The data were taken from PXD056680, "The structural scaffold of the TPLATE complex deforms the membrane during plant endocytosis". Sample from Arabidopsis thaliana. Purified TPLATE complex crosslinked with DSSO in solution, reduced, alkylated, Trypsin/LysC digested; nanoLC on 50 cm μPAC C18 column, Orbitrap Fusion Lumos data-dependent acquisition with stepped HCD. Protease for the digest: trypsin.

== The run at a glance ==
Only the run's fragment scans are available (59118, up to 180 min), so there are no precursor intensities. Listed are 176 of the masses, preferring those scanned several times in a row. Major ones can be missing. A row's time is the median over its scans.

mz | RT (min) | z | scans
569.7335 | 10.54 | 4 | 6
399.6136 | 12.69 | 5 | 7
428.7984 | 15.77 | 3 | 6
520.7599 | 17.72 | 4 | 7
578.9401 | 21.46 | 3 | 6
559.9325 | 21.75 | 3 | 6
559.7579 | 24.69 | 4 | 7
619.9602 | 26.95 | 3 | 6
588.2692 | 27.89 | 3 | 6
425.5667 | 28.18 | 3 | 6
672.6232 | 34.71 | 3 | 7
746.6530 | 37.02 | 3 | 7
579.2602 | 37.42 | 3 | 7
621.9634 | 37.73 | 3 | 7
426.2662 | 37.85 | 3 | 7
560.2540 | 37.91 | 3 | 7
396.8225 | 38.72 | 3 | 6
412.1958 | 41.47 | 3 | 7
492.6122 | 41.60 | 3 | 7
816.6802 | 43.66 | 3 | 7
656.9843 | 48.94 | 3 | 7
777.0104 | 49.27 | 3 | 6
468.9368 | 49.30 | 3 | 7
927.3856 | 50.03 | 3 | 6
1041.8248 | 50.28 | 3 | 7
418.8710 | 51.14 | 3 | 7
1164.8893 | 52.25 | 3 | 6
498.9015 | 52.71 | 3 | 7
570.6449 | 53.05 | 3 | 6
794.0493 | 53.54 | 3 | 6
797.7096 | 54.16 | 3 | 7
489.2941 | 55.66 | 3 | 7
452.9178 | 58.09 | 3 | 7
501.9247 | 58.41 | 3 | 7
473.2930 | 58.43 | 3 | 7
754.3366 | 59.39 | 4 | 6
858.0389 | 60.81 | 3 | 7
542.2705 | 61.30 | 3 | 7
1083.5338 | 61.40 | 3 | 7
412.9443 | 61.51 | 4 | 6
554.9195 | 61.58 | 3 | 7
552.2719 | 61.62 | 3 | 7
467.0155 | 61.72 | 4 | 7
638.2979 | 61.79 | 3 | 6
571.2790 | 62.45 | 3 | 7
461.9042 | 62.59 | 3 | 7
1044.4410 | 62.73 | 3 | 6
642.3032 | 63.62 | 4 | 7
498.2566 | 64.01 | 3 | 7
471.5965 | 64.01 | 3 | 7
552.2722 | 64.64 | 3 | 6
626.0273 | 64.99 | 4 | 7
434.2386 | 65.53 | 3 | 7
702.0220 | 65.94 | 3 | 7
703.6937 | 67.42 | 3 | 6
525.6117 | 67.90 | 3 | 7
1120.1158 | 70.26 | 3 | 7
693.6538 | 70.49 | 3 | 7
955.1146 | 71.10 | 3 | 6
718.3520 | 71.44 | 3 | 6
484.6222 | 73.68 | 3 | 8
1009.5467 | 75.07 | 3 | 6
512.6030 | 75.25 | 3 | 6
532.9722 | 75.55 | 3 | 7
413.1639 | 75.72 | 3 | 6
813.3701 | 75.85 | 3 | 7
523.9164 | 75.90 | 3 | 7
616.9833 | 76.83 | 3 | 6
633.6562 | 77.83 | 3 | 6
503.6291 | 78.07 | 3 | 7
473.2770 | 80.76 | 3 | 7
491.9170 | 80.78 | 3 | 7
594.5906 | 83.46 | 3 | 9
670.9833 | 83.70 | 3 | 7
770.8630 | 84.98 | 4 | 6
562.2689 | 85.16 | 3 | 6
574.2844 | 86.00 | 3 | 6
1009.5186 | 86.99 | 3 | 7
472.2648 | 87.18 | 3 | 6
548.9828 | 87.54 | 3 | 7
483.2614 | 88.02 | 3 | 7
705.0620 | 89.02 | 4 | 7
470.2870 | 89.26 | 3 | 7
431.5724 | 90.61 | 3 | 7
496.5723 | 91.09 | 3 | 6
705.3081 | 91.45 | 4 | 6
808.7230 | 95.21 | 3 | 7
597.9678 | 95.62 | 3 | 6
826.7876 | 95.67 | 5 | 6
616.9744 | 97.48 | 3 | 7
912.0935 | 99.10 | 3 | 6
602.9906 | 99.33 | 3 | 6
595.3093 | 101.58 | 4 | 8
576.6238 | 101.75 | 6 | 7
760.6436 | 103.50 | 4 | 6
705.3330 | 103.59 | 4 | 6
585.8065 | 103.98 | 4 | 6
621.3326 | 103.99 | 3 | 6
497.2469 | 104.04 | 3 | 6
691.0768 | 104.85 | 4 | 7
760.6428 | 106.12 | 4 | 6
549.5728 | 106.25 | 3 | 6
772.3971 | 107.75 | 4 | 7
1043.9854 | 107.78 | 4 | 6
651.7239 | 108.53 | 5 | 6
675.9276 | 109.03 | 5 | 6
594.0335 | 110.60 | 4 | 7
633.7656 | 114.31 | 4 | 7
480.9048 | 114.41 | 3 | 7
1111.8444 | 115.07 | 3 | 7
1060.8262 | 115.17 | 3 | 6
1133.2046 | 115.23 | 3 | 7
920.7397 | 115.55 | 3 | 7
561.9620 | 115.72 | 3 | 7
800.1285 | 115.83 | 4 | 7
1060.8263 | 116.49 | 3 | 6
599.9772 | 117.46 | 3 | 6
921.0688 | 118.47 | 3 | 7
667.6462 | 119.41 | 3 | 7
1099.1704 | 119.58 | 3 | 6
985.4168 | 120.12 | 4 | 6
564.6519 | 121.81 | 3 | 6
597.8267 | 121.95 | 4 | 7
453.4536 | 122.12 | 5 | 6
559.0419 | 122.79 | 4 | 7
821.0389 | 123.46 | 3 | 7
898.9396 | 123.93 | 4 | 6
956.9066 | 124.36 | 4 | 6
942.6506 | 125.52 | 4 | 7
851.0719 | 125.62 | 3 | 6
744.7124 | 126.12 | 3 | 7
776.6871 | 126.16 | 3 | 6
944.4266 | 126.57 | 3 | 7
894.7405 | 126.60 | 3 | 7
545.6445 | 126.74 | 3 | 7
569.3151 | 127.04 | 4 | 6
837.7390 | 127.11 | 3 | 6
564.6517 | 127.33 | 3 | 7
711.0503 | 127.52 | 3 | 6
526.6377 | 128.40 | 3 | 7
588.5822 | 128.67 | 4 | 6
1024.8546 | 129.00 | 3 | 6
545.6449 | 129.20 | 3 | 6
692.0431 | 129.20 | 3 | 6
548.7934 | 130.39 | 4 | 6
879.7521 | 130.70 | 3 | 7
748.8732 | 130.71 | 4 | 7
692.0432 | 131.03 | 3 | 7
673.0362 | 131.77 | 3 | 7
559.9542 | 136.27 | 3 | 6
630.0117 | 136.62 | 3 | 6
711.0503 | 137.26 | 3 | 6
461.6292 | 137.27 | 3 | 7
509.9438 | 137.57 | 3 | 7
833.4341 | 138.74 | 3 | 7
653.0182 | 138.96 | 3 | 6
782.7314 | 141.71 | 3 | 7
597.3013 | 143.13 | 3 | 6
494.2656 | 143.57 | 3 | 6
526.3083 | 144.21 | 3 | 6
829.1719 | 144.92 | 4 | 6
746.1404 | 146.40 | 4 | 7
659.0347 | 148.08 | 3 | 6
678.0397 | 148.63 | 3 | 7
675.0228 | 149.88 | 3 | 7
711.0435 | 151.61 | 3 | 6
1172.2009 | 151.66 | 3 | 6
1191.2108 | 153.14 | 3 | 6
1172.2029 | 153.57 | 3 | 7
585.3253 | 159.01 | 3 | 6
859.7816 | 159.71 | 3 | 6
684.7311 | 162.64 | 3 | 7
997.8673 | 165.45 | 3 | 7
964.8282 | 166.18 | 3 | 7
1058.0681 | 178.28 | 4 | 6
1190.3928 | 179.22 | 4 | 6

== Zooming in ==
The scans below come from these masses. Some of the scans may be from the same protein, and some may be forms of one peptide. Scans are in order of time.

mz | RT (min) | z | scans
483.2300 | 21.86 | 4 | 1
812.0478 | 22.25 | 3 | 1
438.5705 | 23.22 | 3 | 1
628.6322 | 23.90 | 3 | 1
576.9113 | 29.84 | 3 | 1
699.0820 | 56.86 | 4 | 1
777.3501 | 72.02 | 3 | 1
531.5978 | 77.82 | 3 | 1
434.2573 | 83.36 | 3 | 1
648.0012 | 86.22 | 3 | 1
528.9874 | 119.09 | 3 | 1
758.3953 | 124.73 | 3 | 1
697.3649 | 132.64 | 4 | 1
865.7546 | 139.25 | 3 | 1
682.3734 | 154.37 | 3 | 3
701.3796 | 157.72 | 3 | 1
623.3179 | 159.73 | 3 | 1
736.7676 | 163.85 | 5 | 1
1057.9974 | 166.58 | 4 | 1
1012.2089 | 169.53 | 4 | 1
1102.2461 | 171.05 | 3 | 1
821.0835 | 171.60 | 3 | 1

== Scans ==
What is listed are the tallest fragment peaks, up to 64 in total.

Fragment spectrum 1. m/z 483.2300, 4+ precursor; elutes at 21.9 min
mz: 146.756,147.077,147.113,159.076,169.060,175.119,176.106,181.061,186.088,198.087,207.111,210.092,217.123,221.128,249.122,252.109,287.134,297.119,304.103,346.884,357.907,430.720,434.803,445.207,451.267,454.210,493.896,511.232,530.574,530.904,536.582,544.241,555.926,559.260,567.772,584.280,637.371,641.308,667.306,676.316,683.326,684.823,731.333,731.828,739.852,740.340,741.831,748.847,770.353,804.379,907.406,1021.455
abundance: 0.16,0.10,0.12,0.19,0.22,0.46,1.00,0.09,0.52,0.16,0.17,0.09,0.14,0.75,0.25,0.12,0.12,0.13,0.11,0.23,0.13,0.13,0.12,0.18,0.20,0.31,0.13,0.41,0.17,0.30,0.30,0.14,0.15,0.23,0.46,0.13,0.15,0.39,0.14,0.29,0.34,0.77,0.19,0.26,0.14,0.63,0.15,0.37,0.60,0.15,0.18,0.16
Assigned peaks:
  175.119 y1
  683.326 y5
  770.353 y6
  907.406 y7
  454.210 y7²⁺
  1021.455 y8
  511.232 y8²⁺
  567.772 y9²⁺
  641.308 y10²⁺
  684.823 y11²⁺
  748.847 y12²⁺
  249.122 b2
  287.134 y2-NH3
  445.207 y7-H2O²⁺
  559.260 y9-NH3²⁺
  676.316 y11-NH3²⁺
  739.852 y12-H2O²⁺
  740.340 y12-NH3²⁺
  804.379 y13-NH3²⁺
  221.128 a2
  159.076 int TG
  186.088 int GQ
  252.109 int NH
Possible sequences: {"FTGQQSFLNHSNHQER": "99%"}

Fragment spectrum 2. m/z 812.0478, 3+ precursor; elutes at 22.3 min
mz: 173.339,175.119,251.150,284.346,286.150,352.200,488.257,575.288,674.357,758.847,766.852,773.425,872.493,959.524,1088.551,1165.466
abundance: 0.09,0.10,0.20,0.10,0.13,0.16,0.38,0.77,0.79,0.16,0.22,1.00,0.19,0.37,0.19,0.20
Assigned peaks:
  175.119 y1
  488.257 y4
  575.288 y5
  674.357 y6
  773.425 y7
  872.493 y8
  959.524 y9
  251.150 b2
  352.200 b3
  286.150 y2-NH3
Possible sequences: {"IHTASGTTTDNSC[Carbamidomethyl]ESVVVSGQQR": "90%"}

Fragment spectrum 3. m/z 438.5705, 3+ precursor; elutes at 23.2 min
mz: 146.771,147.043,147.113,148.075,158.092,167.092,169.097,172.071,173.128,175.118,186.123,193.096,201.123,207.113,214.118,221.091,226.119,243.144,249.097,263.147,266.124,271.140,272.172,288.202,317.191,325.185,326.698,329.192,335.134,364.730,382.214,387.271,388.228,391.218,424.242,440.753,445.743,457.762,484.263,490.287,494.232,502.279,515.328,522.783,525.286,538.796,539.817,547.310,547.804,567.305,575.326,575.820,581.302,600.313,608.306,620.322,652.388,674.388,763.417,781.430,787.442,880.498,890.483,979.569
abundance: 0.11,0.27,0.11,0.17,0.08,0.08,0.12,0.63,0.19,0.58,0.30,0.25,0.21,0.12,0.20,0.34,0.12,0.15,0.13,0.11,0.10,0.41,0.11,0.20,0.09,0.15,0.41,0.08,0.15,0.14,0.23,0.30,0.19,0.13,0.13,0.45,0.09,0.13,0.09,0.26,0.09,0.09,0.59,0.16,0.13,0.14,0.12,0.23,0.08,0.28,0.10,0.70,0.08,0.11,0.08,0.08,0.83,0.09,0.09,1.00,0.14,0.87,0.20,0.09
Assigned peaks:
  175.118 y1
  288.202 y2
  387.271 y3
  515.328 y4
  652.388 y5
  326.698 y5²⁺
  781.430 y6
  391.218 y6²⁺
  880.498 y7
  440.753 y7²⁺
  979.569 y8
  490.287 y8²⁺
  547.310 y9²⁺
  575.820 y10²⁺
  221.091 b2
  335.134 b3
  158.092 y1-NH3
  763.417 y6-H2O
  382.214 y6-H2O²⁺
  538.796 y9-NH3²⁺
  567.305 y10-NH3²⁺
  193.096 a2
  172.071 int GN
  186.123 int NV-CO
  214.118 int NV
  266.124 int HQ
  271.140 int GNV
  494.232 int VEHQ
Possible sequences: {"YGNVVEHQVIR": "99%"}

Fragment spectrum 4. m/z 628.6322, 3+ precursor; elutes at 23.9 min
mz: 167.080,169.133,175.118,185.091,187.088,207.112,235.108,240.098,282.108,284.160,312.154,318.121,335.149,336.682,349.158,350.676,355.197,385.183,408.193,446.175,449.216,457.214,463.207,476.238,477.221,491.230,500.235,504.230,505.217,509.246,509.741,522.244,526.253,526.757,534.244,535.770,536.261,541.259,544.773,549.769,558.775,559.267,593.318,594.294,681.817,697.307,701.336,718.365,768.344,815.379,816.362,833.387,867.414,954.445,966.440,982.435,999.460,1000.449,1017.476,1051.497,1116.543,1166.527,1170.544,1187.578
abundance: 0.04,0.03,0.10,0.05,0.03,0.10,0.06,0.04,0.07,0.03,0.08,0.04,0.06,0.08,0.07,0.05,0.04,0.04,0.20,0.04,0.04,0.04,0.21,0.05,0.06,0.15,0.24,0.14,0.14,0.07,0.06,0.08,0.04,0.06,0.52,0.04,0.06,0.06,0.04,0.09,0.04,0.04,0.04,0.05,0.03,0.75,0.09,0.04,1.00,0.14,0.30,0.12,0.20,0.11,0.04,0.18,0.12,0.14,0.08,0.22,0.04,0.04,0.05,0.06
Assigned peaks:
  175.118 y1
  335.149 y2
  463.207 y3
  534.244 y4
  697.307 y5
  349.158 y5²⁺
  768.344 y6
  867.414 y7
  954.445 y8
  1051.497 y9
  526.253 y9²⁺
  1166.527 y10
  385.183 b3
  522.244 b4
  718.365 b6
  833.387 b7
  1017.476 b9
  509.246 b9²⁺
  1116.543 b10
  558.775 b10²⁺
  1187.578 b11
  594.294 b11²⁺
  318.121 y2-NH3
  240.098 b2-NH3
  504.230 b4-H2O
  505.217 b4-NH3
  701.336 b6-NH3
  350.676 b6-H2O²⁺
  815.379 b7-H2O
  816.362 b7-NH3
  408.193 b7-H2O²⁺
  457.214 b8-NH3²⁺
  999.460 b9-H2O
  1000.449 b9-NH3
  500.235 b9-H2O²⁺
  549.769 b10-H2O²⁺
  1170.544 b11-NH3
  167.080 int PS-H2O
  185.091 int PS
  207.112 int AY-CO
  235.108 int AY
  284.160 int PSV
  312.154 int PVD
  355.197 int PSVA
  449.216 int HPVD
Possible sequences: {"QQQHPVDPSVAYAQC[Carbamidomethyl]R": "99%"}

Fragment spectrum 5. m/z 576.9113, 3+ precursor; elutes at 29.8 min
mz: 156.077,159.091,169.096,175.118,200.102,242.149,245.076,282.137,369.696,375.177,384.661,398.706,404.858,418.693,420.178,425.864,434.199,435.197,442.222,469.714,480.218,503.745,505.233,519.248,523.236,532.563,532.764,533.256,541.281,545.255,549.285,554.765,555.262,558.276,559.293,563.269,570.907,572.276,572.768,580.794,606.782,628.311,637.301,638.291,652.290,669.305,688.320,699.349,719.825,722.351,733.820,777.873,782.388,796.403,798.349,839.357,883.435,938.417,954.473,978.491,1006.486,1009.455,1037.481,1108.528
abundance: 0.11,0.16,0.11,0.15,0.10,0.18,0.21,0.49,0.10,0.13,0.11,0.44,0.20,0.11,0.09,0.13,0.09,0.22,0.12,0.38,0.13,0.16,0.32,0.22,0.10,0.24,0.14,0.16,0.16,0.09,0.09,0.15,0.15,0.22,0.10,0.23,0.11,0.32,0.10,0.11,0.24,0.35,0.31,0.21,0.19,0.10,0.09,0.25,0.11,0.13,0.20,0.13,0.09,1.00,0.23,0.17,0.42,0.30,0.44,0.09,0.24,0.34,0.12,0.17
Assigned peaks:
  563.269 b5
  282.137 b5²⁺
  375.177 b6²⁺
  418.693 b7²⁺
  1006.486 b9
  503.745 b9²⁺
  572.276 b10²⁺
  652.290 b11²⁺
  733.820 b12²⁺
  798.349 b13²⁺
  245.076 y2-H2O
  545.255 b5-H2O
  978.491 a9
  570.907 parent-H2O³⁺
  159.091 immonium W
Possible sequences: {"HRGPDWSGLHC[Carbamidomethyl]YED": "99%"}

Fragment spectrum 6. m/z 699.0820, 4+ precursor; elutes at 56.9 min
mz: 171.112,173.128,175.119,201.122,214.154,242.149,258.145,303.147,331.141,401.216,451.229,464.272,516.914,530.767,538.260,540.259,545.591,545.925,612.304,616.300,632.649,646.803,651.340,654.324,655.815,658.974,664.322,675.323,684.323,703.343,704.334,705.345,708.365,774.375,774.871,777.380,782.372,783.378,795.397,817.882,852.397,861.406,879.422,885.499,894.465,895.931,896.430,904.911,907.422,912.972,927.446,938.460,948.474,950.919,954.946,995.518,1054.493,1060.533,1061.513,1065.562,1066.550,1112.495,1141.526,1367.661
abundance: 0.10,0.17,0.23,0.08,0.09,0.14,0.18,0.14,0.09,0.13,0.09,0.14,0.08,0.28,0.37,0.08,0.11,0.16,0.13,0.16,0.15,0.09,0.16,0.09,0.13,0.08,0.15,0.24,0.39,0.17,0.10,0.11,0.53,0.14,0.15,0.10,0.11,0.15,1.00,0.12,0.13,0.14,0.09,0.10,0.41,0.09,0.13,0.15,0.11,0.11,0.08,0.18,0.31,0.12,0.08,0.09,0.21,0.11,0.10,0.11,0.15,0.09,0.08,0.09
Assigned peaks:
  175.119 y1
  451.229 y3
  538.260 y4
  651.340 y5
  708.365 y6
  795.397 y7
  894.465 y8
  1054.493 y9
  1141.526 y10
  171.112 b2
  464.272 b4
  1060.533 b11
  530.767 b11²⁺
  612.304 b12²⁺
  655.815 b13²⁺
  684.323 b14²⁺
  783.378 b16²⁺
  777.380 y7-H2O
  646.803 b13-H2O²⁺
  675.323 b14-H2O²⁺
  774.375 b16-H2O²⁺
  817.882 b17-H2O²⁺
  861.406 b18-H2O²⁺
  173.128 int LS-CO
  201.122 int LS
  258.145 int SGL
  774.871 b16-H2O²⁺ 13C
Possible sequences: {"AVHRPGGGNVDYSGPTSSC[Carbamidomethyl]VSGLSFER": "99%"}

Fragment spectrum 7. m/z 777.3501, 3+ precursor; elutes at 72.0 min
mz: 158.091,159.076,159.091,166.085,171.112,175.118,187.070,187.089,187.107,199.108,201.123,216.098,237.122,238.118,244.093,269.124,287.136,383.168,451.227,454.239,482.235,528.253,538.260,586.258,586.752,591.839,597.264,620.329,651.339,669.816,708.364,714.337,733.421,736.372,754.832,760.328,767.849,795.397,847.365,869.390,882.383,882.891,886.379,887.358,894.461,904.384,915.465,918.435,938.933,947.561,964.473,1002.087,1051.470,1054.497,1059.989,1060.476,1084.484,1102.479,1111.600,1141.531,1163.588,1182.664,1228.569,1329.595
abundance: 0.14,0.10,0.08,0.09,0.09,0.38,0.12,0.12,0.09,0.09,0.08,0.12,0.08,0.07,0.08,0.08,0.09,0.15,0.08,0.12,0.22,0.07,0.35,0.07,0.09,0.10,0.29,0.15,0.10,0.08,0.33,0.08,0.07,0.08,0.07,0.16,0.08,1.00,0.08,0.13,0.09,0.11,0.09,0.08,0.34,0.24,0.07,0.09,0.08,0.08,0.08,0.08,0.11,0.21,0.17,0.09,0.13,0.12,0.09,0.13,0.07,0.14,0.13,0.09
Compared with scan 6, this peptide measures about 463.27 Da lighter. Recurring here: scan 6's y3, y4, y5, y6, y7, y8, y9 and y10. Moved by the same mass: that scan's b11 to 597.264 (b7 here).
Assigned peaks:
  175.118 y1
  451.227 y3
  538.260 y4
  651.339 y5
  708.364 y6
  795.397 y7
  894.461 y8
  1054.497 y9
  1141.531 y10
  1228.569 y11
  1329.595 y12
  1059.989 y20²⁺
  269.124 b4
  383.168 b5
  482.235 b6
  597.264 b7
  760.328 b8
  847.365 b9
  904.384 b10
  1102.479 b12
  158.091 y1-NH3
  287.136 y2-NH3
  1051.470 y20-NH3²⁺
  886.379 b10-H2O
  887.358 b10-NH3
  1084.484 b12-H2O
  454.239 a6
  171.112 int GL
  187.107 int VS
  199.108 int PT
  201.123 int LS
Possible sequences: {"PGGGNVDYSGPTSSC[Carbamidomethyl]VSGLSFER": "99%"}

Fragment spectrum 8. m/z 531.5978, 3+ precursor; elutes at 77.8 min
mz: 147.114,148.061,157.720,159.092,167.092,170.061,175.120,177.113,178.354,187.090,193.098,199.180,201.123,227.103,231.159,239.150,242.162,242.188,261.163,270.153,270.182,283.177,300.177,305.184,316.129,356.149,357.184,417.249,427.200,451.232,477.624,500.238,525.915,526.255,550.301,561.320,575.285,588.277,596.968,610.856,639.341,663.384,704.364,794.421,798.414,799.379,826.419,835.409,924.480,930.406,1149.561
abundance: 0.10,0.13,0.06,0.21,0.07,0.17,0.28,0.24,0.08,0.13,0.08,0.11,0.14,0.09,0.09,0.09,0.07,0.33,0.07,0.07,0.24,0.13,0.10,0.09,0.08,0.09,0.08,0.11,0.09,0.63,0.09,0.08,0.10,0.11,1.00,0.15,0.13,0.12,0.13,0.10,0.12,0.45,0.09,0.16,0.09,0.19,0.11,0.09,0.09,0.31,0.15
Assigned peaks:
  175.120 y1
  451.232 y3
  550.301 y4
  663.384 y5
  794.421 y6
  1149.561 y9
  575.285 y9²⁺
  639.341 y10²⁺
  316.129 b2
  930.406 b7
  427.200 b3-NH3
  525.915 parent-NH3³⁺
  227.103 int PE
  159.092 immonium W
  526.255 parent-NH3³⁺ 13C
Possible sequences: {"WEKPEEMIVFER": "99%"}

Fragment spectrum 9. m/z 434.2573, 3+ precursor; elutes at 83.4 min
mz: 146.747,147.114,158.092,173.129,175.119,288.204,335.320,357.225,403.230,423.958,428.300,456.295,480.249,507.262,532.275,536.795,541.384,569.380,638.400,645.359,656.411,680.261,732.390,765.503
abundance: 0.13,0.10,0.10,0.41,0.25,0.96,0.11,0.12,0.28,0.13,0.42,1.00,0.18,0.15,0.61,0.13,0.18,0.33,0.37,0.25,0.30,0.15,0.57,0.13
Assigned peaks:
  175.119 y1
  288.204 y2
  403.230 y3
  532.275 y4
  645.359 y5
  732.390 y6
  357.225 b3
  456.295 b4
  569.380 b5
  656.411 b6
  158.092 y1-NH3
  638.400 b6-H2O
  428.300 a4
  541.384 a5
Possible sequences: {"RLSVLSLEDLR": "99%"}

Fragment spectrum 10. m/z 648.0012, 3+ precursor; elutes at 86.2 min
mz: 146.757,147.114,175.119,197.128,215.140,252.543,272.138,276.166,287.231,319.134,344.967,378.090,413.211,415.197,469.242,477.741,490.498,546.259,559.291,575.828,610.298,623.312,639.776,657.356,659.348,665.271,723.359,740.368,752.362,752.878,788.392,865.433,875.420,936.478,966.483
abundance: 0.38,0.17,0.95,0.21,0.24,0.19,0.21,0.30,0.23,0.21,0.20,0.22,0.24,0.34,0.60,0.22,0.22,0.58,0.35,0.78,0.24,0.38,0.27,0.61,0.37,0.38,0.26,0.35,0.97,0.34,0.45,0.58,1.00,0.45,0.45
Assigned peaks:
  175.119 y1
  546.259 y4
  659.348 y5
  788.392 y6
  875.420 y7
  469.242 b5
  740.368 b8
  272.138 y2-H2O
  936.478 b10-H2O
Possible sequences: {"PGSNLPSSITLSEIQQDR": "90%"}

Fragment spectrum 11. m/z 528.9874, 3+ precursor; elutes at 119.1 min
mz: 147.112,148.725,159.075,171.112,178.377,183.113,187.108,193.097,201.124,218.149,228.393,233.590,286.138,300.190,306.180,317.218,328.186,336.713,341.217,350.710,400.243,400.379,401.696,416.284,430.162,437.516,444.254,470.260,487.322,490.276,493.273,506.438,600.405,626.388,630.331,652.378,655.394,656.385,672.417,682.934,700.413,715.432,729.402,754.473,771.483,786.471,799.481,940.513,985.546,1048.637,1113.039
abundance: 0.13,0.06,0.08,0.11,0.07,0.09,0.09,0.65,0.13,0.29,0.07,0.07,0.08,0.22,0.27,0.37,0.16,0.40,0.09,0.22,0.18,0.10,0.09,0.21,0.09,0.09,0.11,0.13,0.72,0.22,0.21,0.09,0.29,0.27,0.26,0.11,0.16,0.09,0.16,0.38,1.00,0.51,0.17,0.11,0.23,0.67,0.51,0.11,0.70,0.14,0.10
Assigned peaks:
  147.112 y1
  218.149 y2
  317.218 y3
  416.284 y4
  487.322 y5
  600.405 y6
  715.432 y7
  786.471 y8
  626.388 y12²⁺
  682.934 y13²⁺
  490.276 b3
  700.413 b5
  350.710 b5²⁺
  799.481 b6
  400.243 b6²⁺
  985.546 b8
  493.273 b8²⁺
  201.124 y2-NH3
  300.190 y3-NH3
  193.097 a1
  306.180 a2
  672.417 a5
  771.483 a6
  171.112 int VA
  286.138 int VAD
  341.217 int AVVA
Possible sequences: {"[Carbamidomethyl]-YLRPLVADIAVVAK": "90%"}

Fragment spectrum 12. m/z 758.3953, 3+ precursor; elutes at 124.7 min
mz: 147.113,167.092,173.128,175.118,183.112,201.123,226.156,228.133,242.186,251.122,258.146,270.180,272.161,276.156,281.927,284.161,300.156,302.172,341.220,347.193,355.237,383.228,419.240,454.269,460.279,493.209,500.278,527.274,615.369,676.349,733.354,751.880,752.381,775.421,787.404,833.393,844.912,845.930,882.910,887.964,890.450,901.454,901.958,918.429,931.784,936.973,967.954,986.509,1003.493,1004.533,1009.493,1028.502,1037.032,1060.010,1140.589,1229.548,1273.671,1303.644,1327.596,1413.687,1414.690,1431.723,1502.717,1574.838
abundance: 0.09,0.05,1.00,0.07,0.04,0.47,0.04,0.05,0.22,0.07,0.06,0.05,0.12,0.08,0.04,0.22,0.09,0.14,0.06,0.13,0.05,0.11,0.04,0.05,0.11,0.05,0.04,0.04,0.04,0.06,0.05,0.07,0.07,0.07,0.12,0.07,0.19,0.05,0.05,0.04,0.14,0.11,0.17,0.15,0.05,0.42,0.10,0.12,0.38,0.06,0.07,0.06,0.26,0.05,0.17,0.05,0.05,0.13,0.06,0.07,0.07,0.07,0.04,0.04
Assigned peaks:
  147.113 y1
  276.156 y2
  347.193 y3
  460.279 y4
  676.349 y6
  775.421 y7
  890.450 y8
  1140.589 y10
  1303.644 y11
  1431.723 y12
  751.880 y13²⁺
  787.404 y14²⁺
  844.912 y15²⁺
  901.454 y16²⁺
  936.973 y17²⁺
  986.509 y18²⁺
  1037.032 y19²⁺
  201.123 b2
  302.172 b3
  258.146 y2-H2O
  1414.690 y12-NH3
  183.112 b2-H2O
  284.161 b3-H2O
  383.228 b4-H2O
  454.269 b5-H2O
  173.128 a2
  272.161 int TVA
  300.156 int ALD
  752.381 y13²⁺ 13C
  901.958 y16²⁺ 13C
Possible sequences: {"TVTVALDAAQYHIDVTDIAEK": "99%"}

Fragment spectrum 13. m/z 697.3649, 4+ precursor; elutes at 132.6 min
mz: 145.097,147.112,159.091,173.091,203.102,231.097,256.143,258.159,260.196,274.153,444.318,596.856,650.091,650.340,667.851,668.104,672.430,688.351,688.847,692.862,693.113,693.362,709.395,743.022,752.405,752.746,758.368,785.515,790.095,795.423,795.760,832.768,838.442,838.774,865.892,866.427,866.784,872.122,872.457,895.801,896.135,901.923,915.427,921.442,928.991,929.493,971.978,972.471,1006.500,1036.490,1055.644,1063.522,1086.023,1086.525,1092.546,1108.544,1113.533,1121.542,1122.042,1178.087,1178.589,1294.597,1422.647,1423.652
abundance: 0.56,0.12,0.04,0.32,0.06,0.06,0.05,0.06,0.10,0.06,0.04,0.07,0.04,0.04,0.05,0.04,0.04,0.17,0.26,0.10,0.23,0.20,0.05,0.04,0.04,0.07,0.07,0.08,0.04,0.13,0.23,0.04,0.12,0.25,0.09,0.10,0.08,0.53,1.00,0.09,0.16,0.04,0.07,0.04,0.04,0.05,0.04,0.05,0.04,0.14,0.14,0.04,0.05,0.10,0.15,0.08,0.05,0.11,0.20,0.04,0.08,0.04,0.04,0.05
Assigned peaks:
  147.112 y1
  260.196 y2
  444.318 y4
  672.430 y6
  785.515 y7
  1055.644 y10
  596.856 y11²⁺
  928.991 y16²⁺
  709.395 y18³⁺
  752.405 y19³⁺
  795.423 y20³⁺
  838.442 y21³⁺
  872.122 y22³⁺
  895.801 y23³⁺
  173.091 b2
  1113.533 b19-H2O²⁺
  145.097 a2
  692.862 parent-H2O⁴⁺
  693.113 parent-NH3⁴⁺
  693.362 parent-NH3⁴⁺ 13C
  752.746 y19³⁺ 13C
  795.760 y20³⁺ 13C
  838.774 y21³⁺ 13C
  872.457 y22³⁺ 13C
  896.135 y23³⁺ 13C
  929.493 y16²⁺ 13C
Possible sequences: {"TATEEEIRPYFEQHGNVLEVALIK": "99%"}

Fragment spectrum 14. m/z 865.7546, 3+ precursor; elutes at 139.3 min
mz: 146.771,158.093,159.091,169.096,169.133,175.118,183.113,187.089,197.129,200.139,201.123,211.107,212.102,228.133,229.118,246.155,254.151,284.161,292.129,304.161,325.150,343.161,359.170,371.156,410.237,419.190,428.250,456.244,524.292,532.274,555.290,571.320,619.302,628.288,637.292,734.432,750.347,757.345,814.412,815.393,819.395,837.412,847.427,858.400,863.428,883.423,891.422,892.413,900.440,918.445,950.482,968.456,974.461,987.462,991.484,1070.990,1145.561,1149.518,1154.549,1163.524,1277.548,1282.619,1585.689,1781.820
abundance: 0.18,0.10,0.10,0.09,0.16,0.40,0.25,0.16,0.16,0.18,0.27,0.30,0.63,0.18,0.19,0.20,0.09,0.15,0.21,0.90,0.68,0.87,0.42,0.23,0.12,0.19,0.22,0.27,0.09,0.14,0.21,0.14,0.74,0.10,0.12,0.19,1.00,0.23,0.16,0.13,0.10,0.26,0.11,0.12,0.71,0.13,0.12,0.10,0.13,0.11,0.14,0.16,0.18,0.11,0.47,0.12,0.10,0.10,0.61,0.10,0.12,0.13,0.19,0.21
Assigned peaks:
  175.118 y1
  304.161 y2
  419.190 y3
  532.274 y4
  619.302 y5
  750.347 y6
  863.428 y7
  991.484 y8
  1154.549 y9
  1282.619 y10
  1781.820 y15
  891.422 y15²⁺
  229.118 b2
  343.161 b3
  456.244 b4
  814.412 b7
  158.093 y1-NH3
  974.461 y8-NH3
  211.107 b2-H2O
  325.150 b3-H2O
  201.123 a2
  428.250 a4
  169.133 int PV-CO
  197.129 int PV
  200.139 int NI-CO
  212.102 int PN
  228.133 int NI
  284.161 int PVS
  292.129 int QY
  359.170 int PNF
  555.290 int PNFPV
  628.288 int PVSDTQ
Possible sequences: {"EVNIPNFPVSDTQYQLMSLDER": "99%"}

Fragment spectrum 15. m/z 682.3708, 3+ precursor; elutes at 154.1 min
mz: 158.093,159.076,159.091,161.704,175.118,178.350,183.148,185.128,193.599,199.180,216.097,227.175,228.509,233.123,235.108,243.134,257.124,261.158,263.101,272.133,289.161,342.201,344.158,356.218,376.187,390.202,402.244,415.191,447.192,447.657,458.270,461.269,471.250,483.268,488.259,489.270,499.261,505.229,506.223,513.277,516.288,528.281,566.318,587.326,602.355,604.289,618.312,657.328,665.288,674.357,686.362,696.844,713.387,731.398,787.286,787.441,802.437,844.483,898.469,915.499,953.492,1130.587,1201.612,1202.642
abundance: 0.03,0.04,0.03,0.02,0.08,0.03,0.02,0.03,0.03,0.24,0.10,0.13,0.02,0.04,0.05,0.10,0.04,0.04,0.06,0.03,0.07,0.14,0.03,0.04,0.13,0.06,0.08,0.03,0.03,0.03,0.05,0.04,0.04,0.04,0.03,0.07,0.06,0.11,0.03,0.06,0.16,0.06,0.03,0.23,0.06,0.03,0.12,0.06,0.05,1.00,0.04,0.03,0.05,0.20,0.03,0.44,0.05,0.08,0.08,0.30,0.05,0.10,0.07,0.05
Assigned peaks:
  175.118 y1
  289.161 y2
  402.244 y3
  516.288 y4
  587.326 y5
  674.357 y6
  787.441 y7
  915.499 y8
  227.175 b2
  342.201 b3
  489.270 b4
  602.355 b5
  731.398 b6
  844.483 b7
  158.093 y1-NH3
  272.133 y2-NH3
  499.261 y4-NH3
  657.328 y6-NH3
  898.469 y8-NH3
  513.277 y9-H2O²⁺
  713.387 b6-H2O
  199.180 a2
  159.076 int AS
  185.128 int IA
  216.097 int SQ
  235.108 int DF-CO
  243.134 int LE
  257.124 int QQ
  261.158 int FL
  263.101 int DF
  344.158 int SQQ
  356.218 int LEI
  376.187 int LDF
  390.202 int FLE
  415.191 int ASQQ
  505.229 int DFLE
Possible sequences: {"LLDFLEIASQQLSANLNR": "99%"}

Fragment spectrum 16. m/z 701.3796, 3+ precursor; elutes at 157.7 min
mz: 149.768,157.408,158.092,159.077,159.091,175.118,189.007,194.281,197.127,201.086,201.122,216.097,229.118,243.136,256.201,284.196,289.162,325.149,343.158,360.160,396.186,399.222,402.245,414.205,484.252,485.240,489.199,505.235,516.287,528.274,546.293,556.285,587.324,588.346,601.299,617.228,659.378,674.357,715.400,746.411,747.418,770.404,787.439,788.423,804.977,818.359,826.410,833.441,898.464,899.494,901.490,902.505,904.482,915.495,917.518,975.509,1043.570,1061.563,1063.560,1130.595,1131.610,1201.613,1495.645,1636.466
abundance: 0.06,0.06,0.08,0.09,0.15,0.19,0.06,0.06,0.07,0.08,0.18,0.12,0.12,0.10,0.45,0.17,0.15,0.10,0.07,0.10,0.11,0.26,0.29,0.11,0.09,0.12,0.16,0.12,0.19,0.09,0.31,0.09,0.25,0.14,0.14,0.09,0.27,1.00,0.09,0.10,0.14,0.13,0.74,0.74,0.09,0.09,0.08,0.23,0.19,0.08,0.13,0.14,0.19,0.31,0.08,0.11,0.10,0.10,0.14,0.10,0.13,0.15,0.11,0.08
Relative to scan 15, the neutral mass is about 57.03 Da heavier. Recurring here: that scan's y1, y2, y3, y4, y5, y6, y7 and y8. Shifted by that mass: that scan's b2 to 284.196, b3 to 399.222, b4 to 546.293, b5 to 659.378, b6 to 788.423.
Assigned peaks:
  175.118 y1
  289.162 y2
  402.245 y3
  516.287 y4
  587.324 y5
  674.357 y6
  787.439 y7
  915.495 y8
  1043.570 y9
  1130.595 y10
  1201.613 y11
  284.196 b2
  399.222 b3
  546.293 b4
  659.378 b5
  788.423 b6
  901.490 b7
  158.092 y1-NH3
  898.464 y8-NH3
  528.274 b4-H2O
  770.404 b6-H2O
  256.201 a2
  159.077 int AS
  201.122 int LS
  216.097 int SQ
  229.118 int LD
  243.136 int LE
Possible sequences: {"[Carbamidomethyl]-LLDFLEIASQQLSANLNR": "70%"}

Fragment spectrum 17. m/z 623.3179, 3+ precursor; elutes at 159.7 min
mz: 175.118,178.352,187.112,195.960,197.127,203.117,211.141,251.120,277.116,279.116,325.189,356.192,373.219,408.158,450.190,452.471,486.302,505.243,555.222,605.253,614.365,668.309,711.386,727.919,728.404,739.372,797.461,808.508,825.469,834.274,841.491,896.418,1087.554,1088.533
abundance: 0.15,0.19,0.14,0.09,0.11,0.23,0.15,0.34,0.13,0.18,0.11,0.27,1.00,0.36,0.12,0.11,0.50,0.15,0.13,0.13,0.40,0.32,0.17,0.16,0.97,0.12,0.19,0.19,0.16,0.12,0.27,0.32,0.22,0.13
Assigned peaks:
  175.118 y1
  373.219 y3
  187.112 y3²⁺
  486.302 y4
  614.365 y5
  728.404 y6
  841.491 y7
  1087.554 y9
  279.116 b2
  408.158 b3
  555.222 b4
  668.309 b5
  896.418 b7
  356.192 y3-NH3
  251.120 a2
  277.116 int EF
Possible sequences: {"FMEFLIDMLNQLPTR": "99%"}

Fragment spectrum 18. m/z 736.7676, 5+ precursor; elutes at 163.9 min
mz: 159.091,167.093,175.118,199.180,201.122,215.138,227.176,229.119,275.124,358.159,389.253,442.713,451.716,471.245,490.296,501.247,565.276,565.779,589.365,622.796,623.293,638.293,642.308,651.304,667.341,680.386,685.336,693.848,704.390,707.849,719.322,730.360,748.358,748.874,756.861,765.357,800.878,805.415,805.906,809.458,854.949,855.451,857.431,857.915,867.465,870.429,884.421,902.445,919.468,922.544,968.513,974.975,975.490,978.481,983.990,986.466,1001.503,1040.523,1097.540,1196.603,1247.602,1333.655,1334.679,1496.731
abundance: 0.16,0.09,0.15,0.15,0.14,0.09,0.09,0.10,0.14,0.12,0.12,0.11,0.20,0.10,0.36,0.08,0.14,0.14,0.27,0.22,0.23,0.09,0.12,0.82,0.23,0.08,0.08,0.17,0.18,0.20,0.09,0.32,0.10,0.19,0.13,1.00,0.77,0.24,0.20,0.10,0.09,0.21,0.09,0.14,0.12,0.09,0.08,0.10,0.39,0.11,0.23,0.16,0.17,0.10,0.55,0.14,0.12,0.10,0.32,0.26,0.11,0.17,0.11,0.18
Assigned peaks:
  175.118 y1
  389.253 y3
  490.296 y4
  589.365 y5
  704.390 y6
  867.465 y7
  968.513 y8
  1097.540 y9
  1196.603 y10
  1333.655 y11
  667.341 y11²⁺
  1496.731 y12
  748.874 y12²⁺
  805.415 y13²⁺
  854.949 y14²⁺
  919.468 y15²⁺
  983.990 y16²⁺
  1040.523 y17²⁺
  275.124 b2
  451.716 b7²⁺
  1001.503 b8
  501.247 b8²⁺
  565.276 b9²⁺
  622.796 b10²⁺
  651.304 b11²⁺
  707.849 b12²⁺
  765.357 b13²⁺
  800.878 b14²⁺
  857.431 b15²⁺
  986.466 b17²⁺
  974.975 y16-H2O²⁺
  975.490 y16-NH3²⁺
  884.421 b7-H2O
  442.713 b7-H2O²⁺
  642.308 b11-H2O²⁺
  756.861 b13-NH3²⁺
  201.122 int TV
  215.138 int TI
  229.119 int ID
  358.159 int EEV
  471.245 int IEEV
  565.779 b9²⁺ 13C
  623.293 b10²⁺ 13C
Possible sequences: {"HHELHFTVQDGIDAIEEVIYHVETYDVTTIR": "99%"}

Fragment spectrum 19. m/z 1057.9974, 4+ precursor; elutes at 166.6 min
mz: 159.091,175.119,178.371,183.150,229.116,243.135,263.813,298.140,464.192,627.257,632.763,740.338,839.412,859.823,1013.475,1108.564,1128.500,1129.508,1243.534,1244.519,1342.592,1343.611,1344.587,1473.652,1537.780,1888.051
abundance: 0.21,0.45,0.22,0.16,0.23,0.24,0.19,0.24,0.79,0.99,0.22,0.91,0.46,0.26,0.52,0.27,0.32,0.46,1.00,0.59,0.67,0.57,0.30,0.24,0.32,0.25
Assigned peaks:
  175.119 y1
  464.192 y3
  627.257 y4
  740.338 y5
  839.412 y6
  1013.475 y8
  1128.500 y9
  1243.534 y10
  1342.592 y11
  1537.780 b14
  229.116 int VE
  243.135 int IE
  1129.508 y9 13C
Possible sequences: {"GLIEEFVEVLDHGVFADEVDDTAGSQLVDDSSVLYC[Carbamidomethyl]ER with an M+1 precursor": "90%"}

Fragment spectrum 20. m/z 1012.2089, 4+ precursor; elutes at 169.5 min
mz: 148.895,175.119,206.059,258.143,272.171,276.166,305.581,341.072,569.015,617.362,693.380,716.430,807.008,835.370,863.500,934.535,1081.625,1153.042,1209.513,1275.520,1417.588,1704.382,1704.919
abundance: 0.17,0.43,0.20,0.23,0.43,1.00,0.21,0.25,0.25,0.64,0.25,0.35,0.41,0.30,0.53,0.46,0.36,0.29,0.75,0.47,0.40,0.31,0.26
Assigned peaks:
  175.119 y1
  276.166 y2
  617.362 y5
  716.430 y6
  863.500 y7
  934.535 y8
  1153.042 y20²⁺
  1209.513 b21²⁺
  1417.588 b25²⁺
Possible sequences: {"TGSDC[Carbamidomethyl]EVIAHLYEEHGEEFVDMLDGMFAFVLLDTR": "90%"}

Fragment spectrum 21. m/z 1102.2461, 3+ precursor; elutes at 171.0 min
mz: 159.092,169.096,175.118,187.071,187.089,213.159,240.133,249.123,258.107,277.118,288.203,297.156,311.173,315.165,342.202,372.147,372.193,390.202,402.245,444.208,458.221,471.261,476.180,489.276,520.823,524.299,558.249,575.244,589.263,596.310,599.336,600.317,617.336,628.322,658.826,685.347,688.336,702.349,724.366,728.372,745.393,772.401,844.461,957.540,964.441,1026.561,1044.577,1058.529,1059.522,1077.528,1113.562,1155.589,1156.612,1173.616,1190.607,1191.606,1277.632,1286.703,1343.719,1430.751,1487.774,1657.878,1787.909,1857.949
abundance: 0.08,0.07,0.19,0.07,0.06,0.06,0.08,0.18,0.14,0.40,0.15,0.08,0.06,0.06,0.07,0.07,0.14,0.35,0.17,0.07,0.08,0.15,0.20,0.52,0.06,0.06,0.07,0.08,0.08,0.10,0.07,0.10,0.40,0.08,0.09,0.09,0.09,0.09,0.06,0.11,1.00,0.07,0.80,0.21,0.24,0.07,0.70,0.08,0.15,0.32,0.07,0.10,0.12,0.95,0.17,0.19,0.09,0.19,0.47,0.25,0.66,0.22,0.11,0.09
Assigned peaks:
  175.118 y1
  288.203 y2
  402.245 y3
  617.336 y5
  745.393 y6
  844.461 y7
  957.540 y8
  1044.577 y9
  1173.616 y10
  1286.703 y11
  1343.719 y12
  1430.751 y13
  1487.774 y14
  1657.878 y16
  1857.949 y18
  277.118 b2
  390.202 b3
  964.441 b8
  1077.528 b9
  1190.607 b10
  1277.632 b11
  728.372 y6-NH3
  1026.561 y9-H2O
  372.193 b3-H2O
  471.261 b4-H2O
  1059.522 b9-H2O
  249.123 a2
  187.071 int EG
  213.159 int IV
  258.107 int AEG
  297.156 int SNL-H2O
  315.165 int SNL
  342.202 int LDL
  476.180 int C[Carbamidomethyl]SLD
  1191.606 b10 13C
Possible sequences: {"EFIVC[Carbamidomethyl]SLDLLSGLAEGLGSGIESLVQQSNLR": "99%"}

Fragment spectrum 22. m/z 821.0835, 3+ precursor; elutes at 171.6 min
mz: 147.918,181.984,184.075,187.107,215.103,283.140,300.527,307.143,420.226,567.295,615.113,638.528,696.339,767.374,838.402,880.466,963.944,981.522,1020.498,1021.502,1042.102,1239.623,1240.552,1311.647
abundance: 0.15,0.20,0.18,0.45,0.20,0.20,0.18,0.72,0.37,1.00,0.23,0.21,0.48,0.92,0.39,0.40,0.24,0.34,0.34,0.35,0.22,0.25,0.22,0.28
Assigned peaks:
  307.143 y2
  420.226 y3
  567.295 y4
  696.339 y5
  767.374 y6
  880.466 y7
  215.103 b2
  838.402 b8
  1020.498 b10-H2O
  1021.502 b10-NH3
  187.107 a2
  283.140 int NPA
Possible sequences: {"DVNNPANLLSIAEETLAEFLC[Carbamidomethyl]K": "90%"}

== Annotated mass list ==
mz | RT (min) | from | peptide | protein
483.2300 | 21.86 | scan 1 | FTGQQSFLNHSNHQER | T6H20.50
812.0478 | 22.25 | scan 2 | IHTASGTTTDNSC[Carbamidomethyl]ESVVVSGQQR | ATHB-9
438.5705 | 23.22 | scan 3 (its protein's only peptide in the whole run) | YGNVVEHQVIR | RRM domain-containing protein (A0A178VK17) (rests on one peptide)
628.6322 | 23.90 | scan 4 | QQQHPVDPSVAYAQC[Carbamidomethyl]R | T6H20.50
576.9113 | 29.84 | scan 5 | HRGPDWSGLHC[Carbamidomethyl]YED | ASN3 (or a close relative)
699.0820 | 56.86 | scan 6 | AVHRPGGGNVDYSGPTSSC[Carbamidomethyl]VSGLSFER | Uncharacterized protein (A0A178UM03)
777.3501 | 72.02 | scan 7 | PGGGNVDYSGPTSSC[Carbamidomethyl]VSGLSFER | Uncharacterized protein (A0A178UM03)
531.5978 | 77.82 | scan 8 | WEKPEEMIVFER | FCA
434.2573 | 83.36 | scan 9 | RLSVLSLEDLR | EMB2765 (A0A178VV92)
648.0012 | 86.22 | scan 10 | PGSNLPSSITLSEIQQDR | EMB2765 (A0A178VV92)
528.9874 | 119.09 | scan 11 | [Carbamidomethyl]-YLRPLVADIAVVAK | EMB2765 (A0A178VV92)
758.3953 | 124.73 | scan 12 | TVTVALDAAQYHIDVTDIAEK | EMB2765 (A0A178VV92)
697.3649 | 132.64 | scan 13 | TATEEEIRPYFEQHGNVLEVALIK | FCA
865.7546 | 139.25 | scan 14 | EVNIPNFPVSDTQYQLMSLDER | Uncharacterized protein (A0A178UM03)
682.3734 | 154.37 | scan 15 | LLDFLEIASQQLSANLNR | TRN1
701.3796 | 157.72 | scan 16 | [Carbamidomethyl]-LLDFLEIASQQLSANLNR (uncertain) | TRN1, if the peptide is right
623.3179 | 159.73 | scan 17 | FMEFLIDMLNQLPTR | EMB2765 (A0A178VV92)
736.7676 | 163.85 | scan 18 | HHELHFTVQDGIDAIEEVIYHVETYDVTTIR | ASN3
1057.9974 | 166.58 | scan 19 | GLIEEFVEVLDHGVFADEVDDTAGSQLVDDSSVLYC[Carbamidomethyl]ER with an M+1 precursor | EMB2765 (A0A178VV92)
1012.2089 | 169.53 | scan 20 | TGSDC[Carbamidomethyl]EVIAHLYEEHGEEFVDMLDGMFAFVLLDTR | ASN3
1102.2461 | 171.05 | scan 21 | EFIVC[Carbamidomethyl]SLDLLSGLAEGLGSGIESLVQQSNLR | TRN1
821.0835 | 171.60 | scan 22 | DVNNPANLLSIAEETLAEFLC[Carbamidomethyl]K | ATHB-9

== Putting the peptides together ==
- Scans 1 and 4: 2 peptides of Uncharacterized protein T6H20.50 (T6H20.50, Q9STG4). These scans cover residues 518-533 and 569-584 of its 1171 residues.
- Scans 2 and 22: 2 peptides of Homeobox-leucine zipper protein ATHB-9 (ATHB-9, O04292). These scans cover residues 125-147 and 160-181 of its 841 residues.
- Scans 5, 18 and 20: 3 peptides of Asparagine synthetase [glutamine-hydrolyzing] 3 (ASN3, Q9LFU1). These scans cover residues 30-43, 95-129 and 289-319 of its 578 residues. 1 of the peptides could also come from a close relative.
- Scans 6, 7 and 14: 3 peptides of Uncharacterized protein (AXX17_At5g21780, A0A178UM03). These scans cover residues 650-676 and 817-838 of its 1154 residues.
- Scans 8 and 13: 2 peptides of Flowering time control protein FCA (FCA, O04425). These scans cover residues 130-153 and 619-630 of its 747 residues.
- Scans 9, 10, 11, 12, 17 and 19: 6 peptides of EMB2765 (AXX17_At2g35650, A0A178VV92). These scans cover residues 37-54, 263-315, 317-330, 415-425 and 676-696 of its 1509 residues.
- Scans 15 and 21: 2 peptides of Transportin-1 (TRN1, Q8H0U4). These scans cover residues 636-666 and 703-720 of its 891 residues. Scan 16 may belong here too.